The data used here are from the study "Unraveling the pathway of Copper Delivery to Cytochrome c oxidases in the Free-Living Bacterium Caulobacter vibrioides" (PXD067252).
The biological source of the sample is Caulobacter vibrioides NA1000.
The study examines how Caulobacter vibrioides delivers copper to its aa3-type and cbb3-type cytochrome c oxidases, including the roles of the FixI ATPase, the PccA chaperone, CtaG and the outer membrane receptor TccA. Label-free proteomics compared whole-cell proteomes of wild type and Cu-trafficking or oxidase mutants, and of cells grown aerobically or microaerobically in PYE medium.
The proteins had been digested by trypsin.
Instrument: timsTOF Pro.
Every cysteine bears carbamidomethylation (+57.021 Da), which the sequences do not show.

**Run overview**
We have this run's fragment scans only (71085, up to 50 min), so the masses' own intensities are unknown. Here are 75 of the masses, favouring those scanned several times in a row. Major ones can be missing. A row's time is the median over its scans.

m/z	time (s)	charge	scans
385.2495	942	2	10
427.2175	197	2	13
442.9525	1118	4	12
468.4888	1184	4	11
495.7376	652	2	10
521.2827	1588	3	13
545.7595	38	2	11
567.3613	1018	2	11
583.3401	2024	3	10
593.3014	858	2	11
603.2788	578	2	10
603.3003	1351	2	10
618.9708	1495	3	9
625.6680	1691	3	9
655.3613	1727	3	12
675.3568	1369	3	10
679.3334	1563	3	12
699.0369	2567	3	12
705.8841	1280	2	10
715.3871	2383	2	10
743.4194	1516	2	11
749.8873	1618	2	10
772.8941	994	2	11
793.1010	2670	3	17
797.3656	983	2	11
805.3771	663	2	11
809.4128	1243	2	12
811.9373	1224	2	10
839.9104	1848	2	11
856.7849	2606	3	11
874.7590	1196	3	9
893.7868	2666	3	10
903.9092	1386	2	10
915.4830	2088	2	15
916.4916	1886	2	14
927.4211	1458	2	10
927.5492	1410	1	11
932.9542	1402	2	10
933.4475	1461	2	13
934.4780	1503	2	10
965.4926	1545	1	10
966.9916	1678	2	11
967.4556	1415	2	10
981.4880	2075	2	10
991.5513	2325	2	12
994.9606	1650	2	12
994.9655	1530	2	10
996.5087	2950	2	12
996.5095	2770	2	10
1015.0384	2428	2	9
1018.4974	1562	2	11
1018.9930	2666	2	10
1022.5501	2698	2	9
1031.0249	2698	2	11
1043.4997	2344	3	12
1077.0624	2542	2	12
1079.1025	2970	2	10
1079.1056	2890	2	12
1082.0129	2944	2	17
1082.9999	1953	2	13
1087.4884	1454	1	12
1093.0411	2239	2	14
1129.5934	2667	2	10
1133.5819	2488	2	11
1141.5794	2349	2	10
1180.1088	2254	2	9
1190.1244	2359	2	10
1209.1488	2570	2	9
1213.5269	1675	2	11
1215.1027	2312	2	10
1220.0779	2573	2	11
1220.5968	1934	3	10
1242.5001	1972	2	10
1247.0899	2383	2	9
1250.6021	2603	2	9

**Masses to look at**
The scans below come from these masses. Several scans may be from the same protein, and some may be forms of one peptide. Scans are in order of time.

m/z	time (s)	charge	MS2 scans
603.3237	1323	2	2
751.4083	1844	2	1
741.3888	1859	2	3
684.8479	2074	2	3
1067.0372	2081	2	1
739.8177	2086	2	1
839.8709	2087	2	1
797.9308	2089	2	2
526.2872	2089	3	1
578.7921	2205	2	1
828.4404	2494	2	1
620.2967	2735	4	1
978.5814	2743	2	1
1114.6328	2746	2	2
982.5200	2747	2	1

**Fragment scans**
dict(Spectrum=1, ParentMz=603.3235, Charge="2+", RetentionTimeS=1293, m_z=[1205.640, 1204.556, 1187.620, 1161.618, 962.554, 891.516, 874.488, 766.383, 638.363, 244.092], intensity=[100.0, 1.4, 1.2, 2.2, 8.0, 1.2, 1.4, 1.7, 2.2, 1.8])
Top hit: GADAPRPTPPAR (90%)
Protein: Protein QmcA (CCNA_03485, A0A0H3CDE5)
Interpreted peaks: 244.09 (b_3), 638.36 (y_6), 766.38 (b_8), 874.49 (y_8-NH3), 891.52 (y_8), 962.55 (y_9), 1205.64 (precursor)

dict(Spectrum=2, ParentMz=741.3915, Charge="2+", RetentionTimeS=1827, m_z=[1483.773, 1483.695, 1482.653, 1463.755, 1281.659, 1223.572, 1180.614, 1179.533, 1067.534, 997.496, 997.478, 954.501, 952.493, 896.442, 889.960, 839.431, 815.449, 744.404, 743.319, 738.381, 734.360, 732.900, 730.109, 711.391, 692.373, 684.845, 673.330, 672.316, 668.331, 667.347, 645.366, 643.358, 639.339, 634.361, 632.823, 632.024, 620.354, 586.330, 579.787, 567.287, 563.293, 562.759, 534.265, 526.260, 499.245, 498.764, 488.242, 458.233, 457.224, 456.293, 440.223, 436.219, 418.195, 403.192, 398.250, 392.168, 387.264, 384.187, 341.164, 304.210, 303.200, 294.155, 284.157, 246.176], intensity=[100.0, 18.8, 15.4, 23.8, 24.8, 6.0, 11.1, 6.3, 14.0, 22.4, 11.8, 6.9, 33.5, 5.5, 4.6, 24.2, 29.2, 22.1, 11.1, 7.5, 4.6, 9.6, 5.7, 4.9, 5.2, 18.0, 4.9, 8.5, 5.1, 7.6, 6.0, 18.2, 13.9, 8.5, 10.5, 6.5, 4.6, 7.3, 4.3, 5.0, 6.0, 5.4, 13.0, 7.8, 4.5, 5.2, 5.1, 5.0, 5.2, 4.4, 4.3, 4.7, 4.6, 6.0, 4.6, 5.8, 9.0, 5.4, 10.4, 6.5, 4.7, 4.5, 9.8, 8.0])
Top hit: LSTIDHATGPWGVK (99%)
Protein: Protein QmcA (CCNA_03485, A0A0H3CDE5)
Interpreted peaks: 246.18 (y_2), 284.16 (b_3-H2O), 303.20 (y_3), 488.24 (b_10-H2O^2+), 534.27 (y_10^2+), 586.33 (y_5), 632.82 (y_12-NH3^2+), 643.36 (y_6), 667.35 (b_6), 668.33 (b_13^2+), 684.85 (y_13^2+), 738.38 (b_7), 744.40 (y_7), 815.45 (y_8), 839.43 (b_8), 896.44 (b_9), 952.49 (y_9), 1067.53 (y_10), 1180.61 (y_11), 1281.66 (y_12)

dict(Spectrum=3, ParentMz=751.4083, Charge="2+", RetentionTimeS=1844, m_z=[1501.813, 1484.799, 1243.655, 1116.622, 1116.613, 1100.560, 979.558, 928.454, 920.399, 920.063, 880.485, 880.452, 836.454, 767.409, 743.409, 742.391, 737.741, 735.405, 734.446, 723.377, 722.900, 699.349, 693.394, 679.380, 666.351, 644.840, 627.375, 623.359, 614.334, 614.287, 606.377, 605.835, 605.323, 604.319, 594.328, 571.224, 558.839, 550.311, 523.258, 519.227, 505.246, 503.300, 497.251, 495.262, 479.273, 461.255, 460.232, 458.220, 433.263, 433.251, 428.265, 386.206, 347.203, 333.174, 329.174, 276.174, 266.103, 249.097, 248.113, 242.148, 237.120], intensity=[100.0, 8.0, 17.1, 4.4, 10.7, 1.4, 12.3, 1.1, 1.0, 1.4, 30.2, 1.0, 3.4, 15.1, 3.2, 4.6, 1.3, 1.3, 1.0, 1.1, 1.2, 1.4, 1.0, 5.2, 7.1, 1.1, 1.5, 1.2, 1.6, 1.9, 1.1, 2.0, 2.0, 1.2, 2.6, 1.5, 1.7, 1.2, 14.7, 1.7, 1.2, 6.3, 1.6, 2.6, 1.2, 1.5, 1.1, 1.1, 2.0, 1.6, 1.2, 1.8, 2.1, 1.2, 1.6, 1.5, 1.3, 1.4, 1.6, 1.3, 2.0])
Top hit: GSIQHVLTYGVATR (99%)
Protein: Ferritin-like domain protein (CCNA_01806, A0A0H3CAC8)
Interpreted peaks: 347.20 (y_3), 386.21 (b_4), 428.27 (y_4-H2O), 503.30 (y_5), 505.25 (b_5-H2O), 523.26 (b_5), 604.32 (b_6-H2O), 605.32 (b_12-NH3^2+), 614.33 (y_11-NH3^2+), 666.35 (y_6), 679.38 (y_12^2+), 722.90 (y_13^2+), 735.41 (b_7), 742.39 (precursor-H2O^2+), 767.41 (y_7), 836.45 (b_8), 880.49 (y_8), 979.56 (y_9), 1116.61 (y_10), 1501.81 (precursor)

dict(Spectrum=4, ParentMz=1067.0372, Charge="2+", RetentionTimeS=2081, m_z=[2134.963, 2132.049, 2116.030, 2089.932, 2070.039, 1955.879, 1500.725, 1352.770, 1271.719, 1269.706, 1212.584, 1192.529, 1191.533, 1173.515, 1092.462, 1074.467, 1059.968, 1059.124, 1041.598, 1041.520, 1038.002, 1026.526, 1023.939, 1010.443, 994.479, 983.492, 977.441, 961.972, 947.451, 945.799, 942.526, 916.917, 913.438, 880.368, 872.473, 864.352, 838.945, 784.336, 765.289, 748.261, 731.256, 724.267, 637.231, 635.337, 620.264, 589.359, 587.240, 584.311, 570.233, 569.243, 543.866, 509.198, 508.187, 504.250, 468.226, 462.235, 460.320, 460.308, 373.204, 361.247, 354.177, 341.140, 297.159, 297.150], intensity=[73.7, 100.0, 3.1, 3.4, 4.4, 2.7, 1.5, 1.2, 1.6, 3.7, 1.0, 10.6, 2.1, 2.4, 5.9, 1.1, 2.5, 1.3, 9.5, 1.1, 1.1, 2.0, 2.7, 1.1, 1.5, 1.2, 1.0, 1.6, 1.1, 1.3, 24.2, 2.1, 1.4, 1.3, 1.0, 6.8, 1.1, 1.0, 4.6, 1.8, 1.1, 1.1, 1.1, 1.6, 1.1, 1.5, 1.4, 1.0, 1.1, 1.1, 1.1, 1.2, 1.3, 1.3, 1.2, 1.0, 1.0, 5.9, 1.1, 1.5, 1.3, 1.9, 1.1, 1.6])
Top hit: VNM(ox)M(ox)EQVLDVPQQEVITK (99%)
Protein: Protein QmcA (CCNA_03485, A0A0H3CDE5)
Interpreted peaks: 354.18 (internal PQQ), 361.25 (y_3), 460.31 (y_4), 508.19 (b_4), 589.36 (y_5), 637.23 (b_5), 748.26 (b_6-NH3), 765.29 (b_6), 864.35 (b_7), 913.44 (b_8-CH4SO), 942.53 (y_8), 977.44 (b_8), 1041.60 (y_9), 1074.47 (b_9-H2O), 1092.46 (b_9), 1173.52 (b_10-H2O), 1191.53 (b_10), 1269.71 (y_11)

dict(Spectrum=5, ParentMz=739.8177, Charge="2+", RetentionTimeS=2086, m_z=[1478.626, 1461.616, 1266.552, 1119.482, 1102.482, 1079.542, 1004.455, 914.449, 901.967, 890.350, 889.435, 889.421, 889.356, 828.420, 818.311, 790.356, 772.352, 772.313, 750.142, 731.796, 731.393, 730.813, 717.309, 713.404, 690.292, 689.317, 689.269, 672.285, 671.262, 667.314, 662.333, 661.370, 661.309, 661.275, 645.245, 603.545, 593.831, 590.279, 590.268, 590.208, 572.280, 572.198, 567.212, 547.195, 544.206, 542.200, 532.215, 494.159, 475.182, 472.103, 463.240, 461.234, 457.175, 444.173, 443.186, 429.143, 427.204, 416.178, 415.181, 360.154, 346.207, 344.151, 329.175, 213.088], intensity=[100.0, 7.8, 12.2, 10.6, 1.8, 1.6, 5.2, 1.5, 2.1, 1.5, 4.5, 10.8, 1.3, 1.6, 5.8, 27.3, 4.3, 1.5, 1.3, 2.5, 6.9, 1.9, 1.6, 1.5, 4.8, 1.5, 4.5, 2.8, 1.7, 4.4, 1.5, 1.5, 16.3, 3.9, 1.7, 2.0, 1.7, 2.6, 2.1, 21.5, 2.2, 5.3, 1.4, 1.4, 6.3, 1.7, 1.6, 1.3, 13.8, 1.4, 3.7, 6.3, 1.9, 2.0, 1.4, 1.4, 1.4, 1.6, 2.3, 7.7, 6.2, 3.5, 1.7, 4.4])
Top hit: PDFDDVEAEDQAK (99%)
Protein: Ferritin-like domain protein (CCNA_01806, A0A0H3CAC8)
Interpreted peaks: 213.09 (b_2), 329.18 (y_3-NH3), 346.21 (y_3), 360.15 (b_3), 415.18 (internal DVEA), 444.17 (internal AEDQ), 457.18 (b_4-H2O), 461.23 (y_4), 475.18 (b_4), 572.20 (b_5-H2O), 590.21 (b_5), 590.28 (y_5), 661.31 (y_6), 671.26 (b_6-H2O), 689.27 (b_6), 730.81 (precursor-H2O^2+), 772.35 (y_7-H2O), 790.36 (y_7), 818.31 (b_7), 889.36 (b_8), 889.42 (y_8), 1004.46 (y_9), 1119.48 (y_10), 1266.55 (y_11), 1478.63 (precursor)

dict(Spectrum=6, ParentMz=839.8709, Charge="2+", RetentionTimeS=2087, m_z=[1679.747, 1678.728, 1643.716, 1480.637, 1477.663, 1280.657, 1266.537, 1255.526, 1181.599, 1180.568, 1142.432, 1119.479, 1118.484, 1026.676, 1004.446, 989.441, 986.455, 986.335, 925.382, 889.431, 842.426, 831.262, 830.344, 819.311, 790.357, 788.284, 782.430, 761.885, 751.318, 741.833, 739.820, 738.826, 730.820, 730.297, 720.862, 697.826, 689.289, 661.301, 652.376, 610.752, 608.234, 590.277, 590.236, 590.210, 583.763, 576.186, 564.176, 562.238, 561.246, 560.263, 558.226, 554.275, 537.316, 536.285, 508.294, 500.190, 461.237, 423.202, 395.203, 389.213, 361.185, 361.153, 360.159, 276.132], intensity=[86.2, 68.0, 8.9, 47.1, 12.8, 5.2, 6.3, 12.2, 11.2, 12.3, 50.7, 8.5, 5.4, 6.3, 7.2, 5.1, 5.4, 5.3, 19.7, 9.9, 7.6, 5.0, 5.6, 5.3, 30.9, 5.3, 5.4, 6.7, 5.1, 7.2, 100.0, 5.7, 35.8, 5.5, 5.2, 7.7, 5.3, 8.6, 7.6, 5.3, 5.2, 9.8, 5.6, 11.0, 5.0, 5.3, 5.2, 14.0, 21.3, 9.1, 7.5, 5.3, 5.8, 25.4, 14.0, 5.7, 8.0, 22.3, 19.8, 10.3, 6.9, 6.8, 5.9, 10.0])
Relative to scan 5, the neutral mass is about 200.11 Da heavier. Recurring here: scan 5's y_4, y_5, y_7, y_8, y_9, y_10 and y_11. Moved by the same mass: that scan's b_3 to 560.26 (b_5 here).
Top hit: SLPDFDDVEAEDQAK (99%)
Protein: Ferritin-like domain protein (CCNA_01806, A0A0H3CAC8)
Interpreted peaks: 461.24 (y_4), 560.26 (b_5), 590.21 (internal PDFDD), 590.28 (y_5), 730.82 (y_13-H2O^2+), 739.82 (y_13^2+), 790.36 (y_7), 889.43 (y_8), 986.46 (y_9-H2O), 1004.45 (y_9), 1119.48 (y_10), 1266.54 (y_11)
Probably mixed in: FGAFIGCSNYPECR/2 at m/z 839.36, with 276.13 (b_3), 423.20 (b_4), 536.29 (b_5), 561.25 (y_4), 925.38 (y_7), 1142.43 (y_9), 1255.53 (y_10)

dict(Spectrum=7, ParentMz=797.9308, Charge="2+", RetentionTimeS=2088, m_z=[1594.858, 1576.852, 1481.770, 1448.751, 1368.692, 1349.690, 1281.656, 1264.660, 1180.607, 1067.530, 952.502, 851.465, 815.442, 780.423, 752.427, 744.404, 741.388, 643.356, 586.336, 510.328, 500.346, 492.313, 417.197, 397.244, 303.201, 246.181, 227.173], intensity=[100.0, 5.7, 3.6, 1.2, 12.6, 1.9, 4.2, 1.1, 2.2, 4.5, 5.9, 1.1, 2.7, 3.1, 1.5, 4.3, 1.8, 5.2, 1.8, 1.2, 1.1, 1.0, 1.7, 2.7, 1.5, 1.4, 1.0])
Relative to scan 2, the neutral mass is about 113.08 Da heavier. The peaks in common include that scan's y_2, y_3, y_5, y_7, y_8, y_10, y_11 and y_12. Moved by the same mass, divided by the ion's charge: that scan's b_6 to 780.42 (b_7 here), b_7 to 851.47 (b_8 here), b_8 to 952.50 (b_9 here), y_13^2+ to 741.39 (y_14^2+ here).
Top hit: LLSTIDHATGPWGVK (99%)
Protein: Protein QmcA (CCNA_03485, A0A0H3CDE5)
Interpreted peaks: 227.17 (b_2), 246.18 (y_2), 303.20 (y_3), 397.24 (b_4-H2O), 417.20 (internal STID), 510.33 (b_5-H2O), 586.34 (y_5), 643.36 (b_6), 741.39 (y_14^2+), 744.40 (y_7), 752.43 (a_7), 780.42 (b_7), 815.44 (y_8), 851.47 (b_8), 952.50 (b_9), 1067.53 (y_10), 1180.61 (y_11), 1281.66 (y_12), 1349.69 (b_13), 1368.69 (y_13), 1448.75 (b_14), 1481.77 (y_14), 1594.86 (precursor)

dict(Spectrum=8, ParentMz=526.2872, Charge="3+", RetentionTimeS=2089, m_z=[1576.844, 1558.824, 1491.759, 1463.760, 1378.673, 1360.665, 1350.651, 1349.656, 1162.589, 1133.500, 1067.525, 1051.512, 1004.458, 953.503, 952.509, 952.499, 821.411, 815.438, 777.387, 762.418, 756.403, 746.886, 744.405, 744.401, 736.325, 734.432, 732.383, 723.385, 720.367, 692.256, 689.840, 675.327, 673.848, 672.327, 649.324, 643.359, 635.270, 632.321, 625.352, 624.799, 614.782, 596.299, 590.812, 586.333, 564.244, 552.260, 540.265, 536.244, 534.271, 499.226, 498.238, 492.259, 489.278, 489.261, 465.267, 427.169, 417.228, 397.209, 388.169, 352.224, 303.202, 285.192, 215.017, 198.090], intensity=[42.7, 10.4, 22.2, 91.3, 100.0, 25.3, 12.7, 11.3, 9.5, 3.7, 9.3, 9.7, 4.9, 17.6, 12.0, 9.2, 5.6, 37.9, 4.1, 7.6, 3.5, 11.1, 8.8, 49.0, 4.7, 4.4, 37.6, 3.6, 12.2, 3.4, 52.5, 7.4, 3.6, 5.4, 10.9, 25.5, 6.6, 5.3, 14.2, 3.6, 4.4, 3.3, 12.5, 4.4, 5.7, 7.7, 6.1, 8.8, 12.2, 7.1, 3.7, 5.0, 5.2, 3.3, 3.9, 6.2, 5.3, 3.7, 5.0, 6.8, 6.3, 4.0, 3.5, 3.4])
Relative to scan 7, this peptide measures about 18.01 Da lighter. Recurring here: scan 7's y_3, y_5, y_7, y_8 and y_10. Shifted by that mass, divided by the ion's charge: scan 7's b_6 to 625.35, b_7 to 762.42, y_14 to 1463.76, y_14^2+ to 732.38.
Top hit: LLST(-h2o)IDHATGPWGVK (80%); LLS(-h2o)TIDHATGPWGVK (10%)
Protein: Protein QmcA (CCNA_03485, A0A0H3CDE5)
Interpreted peaks for the leading candidate: 285.19 (y_3-H2O), 303.20 (y_3), 417.23 (b_8^2+), 489.28 (y_4), 534.27 (y_10^2+), 586.33 (y_5), 590.81 (y_11^2+), 625.35 (b_6), 632.32 (y_12^2+), 643.36 (y_6), 723.39 (y_14-H2O^2+), 732.38 (y_14^2+), 744.41 (y_7), 762.42 (b_7), 815.44 (y_8), 952.50 (y_9), 1067.53 (y_10), 1162.59 (y_11-H2O), 1463.76 (y_14), 1576.84 (precursor)

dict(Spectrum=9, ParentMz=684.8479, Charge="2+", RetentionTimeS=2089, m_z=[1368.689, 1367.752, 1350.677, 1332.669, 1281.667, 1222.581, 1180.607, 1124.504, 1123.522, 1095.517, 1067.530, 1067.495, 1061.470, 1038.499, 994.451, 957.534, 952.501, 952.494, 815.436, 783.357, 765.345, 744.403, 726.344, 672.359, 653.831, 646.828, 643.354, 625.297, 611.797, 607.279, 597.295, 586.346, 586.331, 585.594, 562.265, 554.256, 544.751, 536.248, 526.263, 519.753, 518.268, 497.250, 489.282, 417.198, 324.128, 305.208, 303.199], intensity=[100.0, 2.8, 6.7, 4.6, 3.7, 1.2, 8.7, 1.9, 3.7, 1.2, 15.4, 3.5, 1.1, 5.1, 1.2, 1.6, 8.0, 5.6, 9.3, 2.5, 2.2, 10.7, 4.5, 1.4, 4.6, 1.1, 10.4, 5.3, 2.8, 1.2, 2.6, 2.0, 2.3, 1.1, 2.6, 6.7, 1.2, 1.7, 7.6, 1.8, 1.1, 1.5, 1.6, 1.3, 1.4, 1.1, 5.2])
Compared with scan 2, the neutral mass is about 113.09 Da lighter. Recurring here: scan 2's y_5, y_6, y_7, y_8, y_9, y_10, y_11 and y_12. Shifted by that mass, divided by the ion's charge: that scan's b_6 to 554.26 (b_5 here), b_7 to 625.30 (b_6 here), b_8 to 726.34 (b_7 here), b_9 to 783.36 (b_8 here), b_13^2+ to 611.80 (b_12^2+ here).
Top hit: STIDHATGPWGVK (99%)
Protein: Protein QmcA (CCNA_03485, A0A0H3CDE5)
Interpreted peaks: 303.20 (y_3), 324.13 (internal DHA), 417.20 (b_4), 489.28 (y_4), 526.26 (a_5), 536.25 (b_5-H2O), 554.26 (b_5), 562.27 (b_11^2+), 586.33 (y_5), 597.30 (a_6), 607.28 (b_6-H2O), 611.80 (b_12^2+), 625.30 (b_6), 643.35 (y_6), 726.34 (b_7), 744.40 (y_7), 765.35 (b_8-H2O), 783.36 (b_8), 815.44 (y_8), 952.50 (y_9), 1067.53 (y_10), 1095.52 (a_11), 1123.52 (b_11), 1180.61 (y_11), 1222.58 (b_12), 1281.67 (y_12), 1368.69 (precursor)

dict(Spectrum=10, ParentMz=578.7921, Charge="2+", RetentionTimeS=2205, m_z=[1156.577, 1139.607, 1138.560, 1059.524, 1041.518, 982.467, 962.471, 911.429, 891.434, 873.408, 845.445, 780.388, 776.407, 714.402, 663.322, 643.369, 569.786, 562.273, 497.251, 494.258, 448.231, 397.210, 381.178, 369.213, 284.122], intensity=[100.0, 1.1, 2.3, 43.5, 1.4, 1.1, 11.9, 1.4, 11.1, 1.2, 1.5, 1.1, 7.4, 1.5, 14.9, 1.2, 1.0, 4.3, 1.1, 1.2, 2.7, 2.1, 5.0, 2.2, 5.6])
Top hit: PPADITNAMAR (99%)
Protein: Protein QmcA (CCNA_03485, A0A0H3CDE5)
Interpreted peaks: 284.12 (internal PAD), 381.18 (b_4), 397.21 (internal PADI), 448.23 (y_4), 494.26 (b_5), 562.27 (y_5), 569.79 (precursor-H2O^2+), 663.32 (y_6), 776.41 (y_7), 780.39 (b_8), 891.43 (y_8), 911.43 (b_9), 962.47 (y_9), 982.47 (b_10), 1041.52 (y_10-H2O), 1059.52 (y_10), 1156.58 (precursor)

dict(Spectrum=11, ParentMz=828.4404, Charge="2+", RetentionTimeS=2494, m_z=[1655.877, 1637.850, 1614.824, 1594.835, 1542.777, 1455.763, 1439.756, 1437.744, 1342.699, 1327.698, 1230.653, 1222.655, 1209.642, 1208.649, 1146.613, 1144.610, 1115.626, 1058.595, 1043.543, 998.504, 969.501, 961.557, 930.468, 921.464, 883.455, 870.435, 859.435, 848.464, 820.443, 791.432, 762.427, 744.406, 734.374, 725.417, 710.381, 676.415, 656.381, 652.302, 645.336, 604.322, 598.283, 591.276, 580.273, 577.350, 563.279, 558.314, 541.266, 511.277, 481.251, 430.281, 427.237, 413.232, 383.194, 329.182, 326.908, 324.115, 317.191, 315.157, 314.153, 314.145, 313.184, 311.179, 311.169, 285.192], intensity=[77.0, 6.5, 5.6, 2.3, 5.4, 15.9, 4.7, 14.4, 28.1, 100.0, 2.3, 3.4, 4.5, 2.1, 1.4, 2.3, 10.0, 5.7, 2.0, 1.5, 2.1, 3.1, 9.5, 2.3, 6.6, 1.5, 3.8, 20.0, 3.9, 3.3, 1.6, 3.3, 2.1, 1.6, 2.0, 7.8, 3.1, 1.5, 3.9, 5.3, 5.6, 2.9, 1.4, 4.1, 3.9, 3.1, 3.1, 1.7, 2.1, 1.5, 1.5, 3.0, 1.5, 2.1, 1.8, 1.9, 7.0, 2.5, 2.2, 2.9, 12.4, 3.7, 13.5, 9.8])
Top hit: LSQPDGPIGDVFLAAR (99%)
Protein: Ferritin-like domain protein (CCNA_01806, A0A0H3CAC8)
Interpreted peaks: 311.17 (b_3-H2O), 317.19 (y_3), 329.18 (b_3), 383.19 (internal DGPI), 430.28 (y_4), 541.27 (b_5), 558.31 (y_11^2+), 577.35 (y_5), 580.27 (b_6-H2O), 598.28 (b_6), 676.42 (y_6), 791.43 (y_7), 848.46 (y_8), 961.56 (y_9), 1058.60 (y_10), 1115.63 (y_11), 1230.65 (y_12), 1327.70 (y_13), 1437.74 (y_14-H2O), 1455.76 (y_14), 1542.78 (y_15), 1655.88 (precursor)

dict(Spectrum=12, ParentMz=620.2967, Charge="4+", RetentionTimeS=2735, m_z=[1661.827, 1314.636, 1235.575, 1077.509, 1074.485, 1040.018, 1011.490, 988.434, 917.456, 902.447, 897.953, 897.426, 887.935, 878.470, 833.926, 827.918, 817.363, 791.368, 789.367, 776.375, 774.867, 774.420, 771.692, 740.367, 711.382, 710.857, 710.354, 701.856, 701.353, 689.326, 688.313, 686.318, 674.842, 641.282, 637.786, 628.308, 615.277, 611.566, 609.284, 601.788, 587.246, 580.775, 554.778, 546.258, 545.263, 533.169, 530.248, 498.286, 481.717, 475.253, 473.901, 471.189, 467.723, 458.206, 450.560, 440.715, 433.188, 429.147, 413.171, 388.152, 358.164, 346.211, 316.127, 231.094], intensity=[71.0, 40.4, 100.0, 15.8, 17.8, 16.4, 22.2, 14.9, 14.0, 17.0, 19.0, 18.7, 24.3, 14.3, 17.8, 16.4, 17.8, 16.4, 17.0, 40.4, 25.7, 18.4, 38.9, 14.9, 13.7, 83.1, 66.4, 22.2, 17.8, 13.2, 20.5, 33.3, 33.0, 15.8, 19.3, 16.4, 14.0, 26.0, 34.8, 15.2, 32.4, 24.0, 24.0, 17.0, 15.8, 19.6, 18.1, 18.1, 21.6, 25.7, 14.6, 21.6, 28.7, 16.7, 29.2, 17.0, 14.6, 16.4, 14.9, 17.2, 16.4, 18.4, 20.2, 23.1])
Top hit: AAWEEVMLEALEATGHHQEAQK (99%)
Protein: Ferritin-like domain protein (CCNA_01806, A0A0H3CAC8)
Interpreted peaks: 346.21 (y_3), 358.16 (internal EEV), 458.21 (b_4), 467.72 (y_8^2+), 473.90 (y_13^3+), 475.25 (y_4), 545.26 (y_10-NH3^2+), 587.25 (b_5), 609.28 (y_11-H2O^2+), 674.84 (y_12^2+), 686.32 (b_6), 701.35 (y_13-H2O^2+), 701.86 (y_13-H2O^2+ 13C), 710.35 (y_13^2+), 710.86 (y_13^2+ 13C), 740.37 (y_6), 774.87 (y_14^2+), 817.36 (b_7), 887.94 (y_16-H2O^2+), 1235.58 (y_11), 1661.83 (y_15)

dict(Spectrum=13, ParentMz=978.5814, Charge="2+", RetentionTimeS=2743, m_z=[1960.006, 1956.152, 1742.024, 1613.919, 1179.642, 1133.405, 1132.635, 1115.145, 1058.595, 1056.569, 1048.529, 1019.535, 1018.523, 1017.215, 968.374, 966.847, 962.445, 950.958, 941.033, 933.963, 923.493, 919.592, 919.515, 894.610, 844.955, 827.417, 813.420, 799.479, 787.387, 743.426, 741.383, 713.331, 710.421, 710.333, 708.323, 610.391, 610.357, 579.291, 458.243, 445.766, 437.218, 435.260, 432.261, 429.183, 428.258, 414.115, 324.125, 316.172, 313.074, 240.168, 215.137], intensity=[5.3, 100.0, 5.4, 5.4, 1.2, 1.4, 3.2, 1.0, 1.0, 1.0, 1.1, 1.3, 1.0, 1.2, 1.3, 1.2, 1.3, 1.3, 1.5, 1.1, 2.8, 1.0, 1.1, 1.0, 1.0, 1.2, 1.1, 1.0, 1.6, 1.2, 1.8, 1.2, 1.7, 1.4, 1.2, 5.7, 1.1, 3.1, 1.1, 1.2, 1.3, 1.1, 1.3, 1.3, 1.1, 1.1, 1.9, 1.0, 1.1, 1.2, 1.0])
Top hit: TLKPGITILTPFLETVGR (90%)
Protein: Protein QmcA (CCNA_03485, A0A0H3CDE5)
Interpreted peaks: 215.14 (b_2), 432.26 (y_4), 610.39 (b_6), 919.59 (b_9-H2O), 1019.54 (y_9), 1132.64 (y_10), 1613.92 (y_15), 1742.02 (y_16), 1956.15 (precursor)

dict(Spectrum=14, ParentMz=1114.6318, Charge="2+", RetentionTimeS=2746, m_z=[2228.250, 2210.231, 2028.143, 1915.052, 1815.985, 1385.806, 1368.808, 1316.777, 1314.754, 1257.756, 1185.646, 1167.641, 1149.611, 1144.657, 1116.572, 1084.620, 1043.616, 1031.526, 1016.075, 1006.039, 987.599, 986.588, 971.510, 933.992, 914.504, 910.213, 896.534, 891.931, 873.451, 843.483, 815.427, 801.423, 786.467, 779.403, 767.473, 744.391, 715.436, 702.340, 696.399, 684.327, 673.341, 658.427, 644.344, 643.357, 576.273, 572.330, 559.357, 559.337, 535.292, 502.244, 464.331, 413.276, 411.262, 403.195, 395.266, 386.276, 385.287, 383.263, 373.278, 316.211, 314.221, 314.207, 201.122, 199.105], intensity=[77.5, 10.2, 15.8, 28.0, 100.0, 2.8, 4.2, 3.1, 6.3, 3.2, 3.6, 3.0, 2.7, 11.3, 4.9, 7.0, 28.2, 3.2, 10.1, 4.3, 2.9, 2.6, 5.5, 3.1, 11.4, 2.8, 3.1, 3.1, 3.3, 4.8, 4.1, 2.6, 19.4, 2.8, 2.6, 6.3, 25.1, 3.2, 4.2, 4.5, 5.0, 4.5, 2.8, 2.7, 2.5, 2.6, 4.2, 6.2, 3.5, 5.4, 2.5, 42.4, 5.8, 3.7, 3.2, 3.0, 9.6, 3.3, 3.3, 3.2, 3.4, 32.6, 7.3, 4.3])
Top hit: TVIVPADFAGLTGTVAGVGELIK (99%)
Protein: Protein QmcA (CCNA_03485, A0A0H3CDE5)
Interpreted peaks: 201.12 (b_2), 314.21 (b_3), 373.28 (y_3), 395.27 (b_4-H2O), 413.28 (b_4), 559.34 (y_5), 696.40 (b_7), 715.44 (y_7), 786.47 (y_8), 914.50 (b_9), 971.51 (b_10), 986.59 (y_10), 987.60 (y_10 13C), 1006.04 (y_21-NH3^2+), 1043.62 (y_11), 1084.62 (b_11), 1144.66 (y_12), 1167.64 (b_12-H2O), 1185.65 (b_12), 1257.76 (y_13), 1314.75 (y_14), 1385.81 (y_15), 1815.99 (y_19), 1915.05 (y_20), 2028.14 (y_21), 2228.25 (precursor)

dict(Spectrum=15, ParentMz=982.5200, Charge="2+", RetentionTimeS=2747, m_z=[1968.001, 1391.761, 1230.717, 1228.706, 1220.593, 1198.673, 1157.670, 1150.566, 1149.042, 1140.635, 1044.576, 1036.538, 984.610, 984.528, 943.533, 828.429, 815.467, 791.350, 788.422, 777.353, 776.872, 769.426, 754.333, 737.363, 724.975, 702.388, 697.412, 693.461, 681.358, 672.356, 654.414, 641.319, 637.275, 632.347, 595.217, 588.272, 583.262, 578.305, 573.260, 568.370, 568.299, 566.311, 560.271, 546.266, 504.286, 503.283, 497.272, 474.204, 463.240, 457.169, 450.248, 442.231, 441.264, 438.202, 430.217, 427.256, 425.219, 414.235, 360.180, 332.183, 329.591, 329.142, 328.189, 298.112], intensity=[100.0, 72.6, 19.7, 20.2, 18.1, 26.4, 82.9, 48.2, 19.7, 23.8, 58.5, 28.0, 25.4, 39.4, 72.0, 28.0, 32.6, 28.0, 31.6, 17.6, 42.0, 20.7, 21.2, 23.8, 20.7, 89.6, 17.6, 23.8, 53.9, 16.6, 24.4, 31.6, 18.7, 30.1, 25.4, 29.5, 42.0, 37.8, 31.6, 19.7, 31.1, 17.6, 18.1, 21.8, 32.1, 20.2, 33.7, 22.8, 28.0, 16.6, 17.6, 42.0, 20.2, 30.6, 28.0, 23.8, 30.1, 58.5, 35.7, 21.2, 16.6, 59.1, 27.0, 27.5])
Top hit: VDNLMYAITQLAQTNLR (99%)
Protein: Protein QmcA (CCNA_03485, A0A0H3CDE5)
Interpreted peaks: 329.14 (b_3), 414.24 (a_4), 442.23 (b_4), 474.20 (internal DNLM), 573.26 (b_5), 702.39 (y_6), 815.47 (y_7), 943.53 (y_8), 1044.58 (y_9), 1140.64 (y_10-NH3), 1157.67 (y_10), 1228.71 (y_11), 1391.76 (y_12)

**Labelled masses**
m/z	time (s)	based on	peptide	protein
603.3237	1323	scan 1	GADAPRPTPPAR	Protein QmcA (A0A0H3CDE5)
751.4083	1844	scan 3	GSIQHVLTYGVATR	Ferritin-like domain protein (A0A0H3CAC8)
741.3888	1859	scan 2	LSTIDHATGPWGVK	Protein QmcA (A0A0H3CDE5)
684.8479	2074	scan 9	STIDHATGPWGVK	Protein QmcA (A0A0H3CDE5)
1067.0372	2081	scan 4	VNM(ox)M(ox)EQVLDVPQQEVITK	Protein QmcA (A0A0H3CDE5)
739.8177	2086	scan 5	PDFDDVEAEDQAK	Ferritin-like domain protein (A0A0H3CAC8)
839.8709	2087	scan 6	SLPDFDDVEAEDQAK	Ferritin-like domain protein (A0A0H3CAC8)
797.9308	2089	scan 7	LLSTIDHATGPWGVK	Protein QmcA (A0A0H3CDE5)
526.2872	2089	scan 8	LLST(-h2o)IDHATGPWGVK (site uncertain)	Protein QmcA (A0A0H3CDE5)
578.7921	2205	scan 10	PPADITNAMAR	Protein QmcA (A0A0H3CDE5)
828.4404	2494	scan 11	LSQPDGPIGDVFLAAR	Ferritin-like domain protein (A0A0H3CAC8)
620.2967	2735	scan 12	AAWEEVMLEALEATGHHQEAQK	Ferritin-like domain protein (A0A0H3CAC8)
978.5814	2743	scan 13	TLKPGITILTPFLETVGR	Protein QmcA (A0A0H3CDE5)
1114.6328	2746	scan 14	TVIVPADFAGLTGTVAGVGELIK	Protein QmcA (A0A0H3CDE5)
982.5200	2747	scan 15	VDNLMYAITQLAQTNLR	Protein QmcA (A0A0H3CDE5)

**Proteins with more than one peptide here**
- Scans 1, 2, 4, 7, 8, 9, 10, 13, 14 and 15: 9 peptides of Protein QmcA (CCNA_03485, A0A0H3CDE5). These scans cover residues 41-58, 60-77, 102-118, 140-154, 165-175, 275-297 and 300-311 of its 324 residues.
- Scans 3, 5, 6, 11 and 12: 5 peptides of Ferritin-like domain protein (CCNA_01806, A0A0H3CAC8). These scans cover residues 132-147, 296-317, 338-352 and 417-430 of its 485 residues.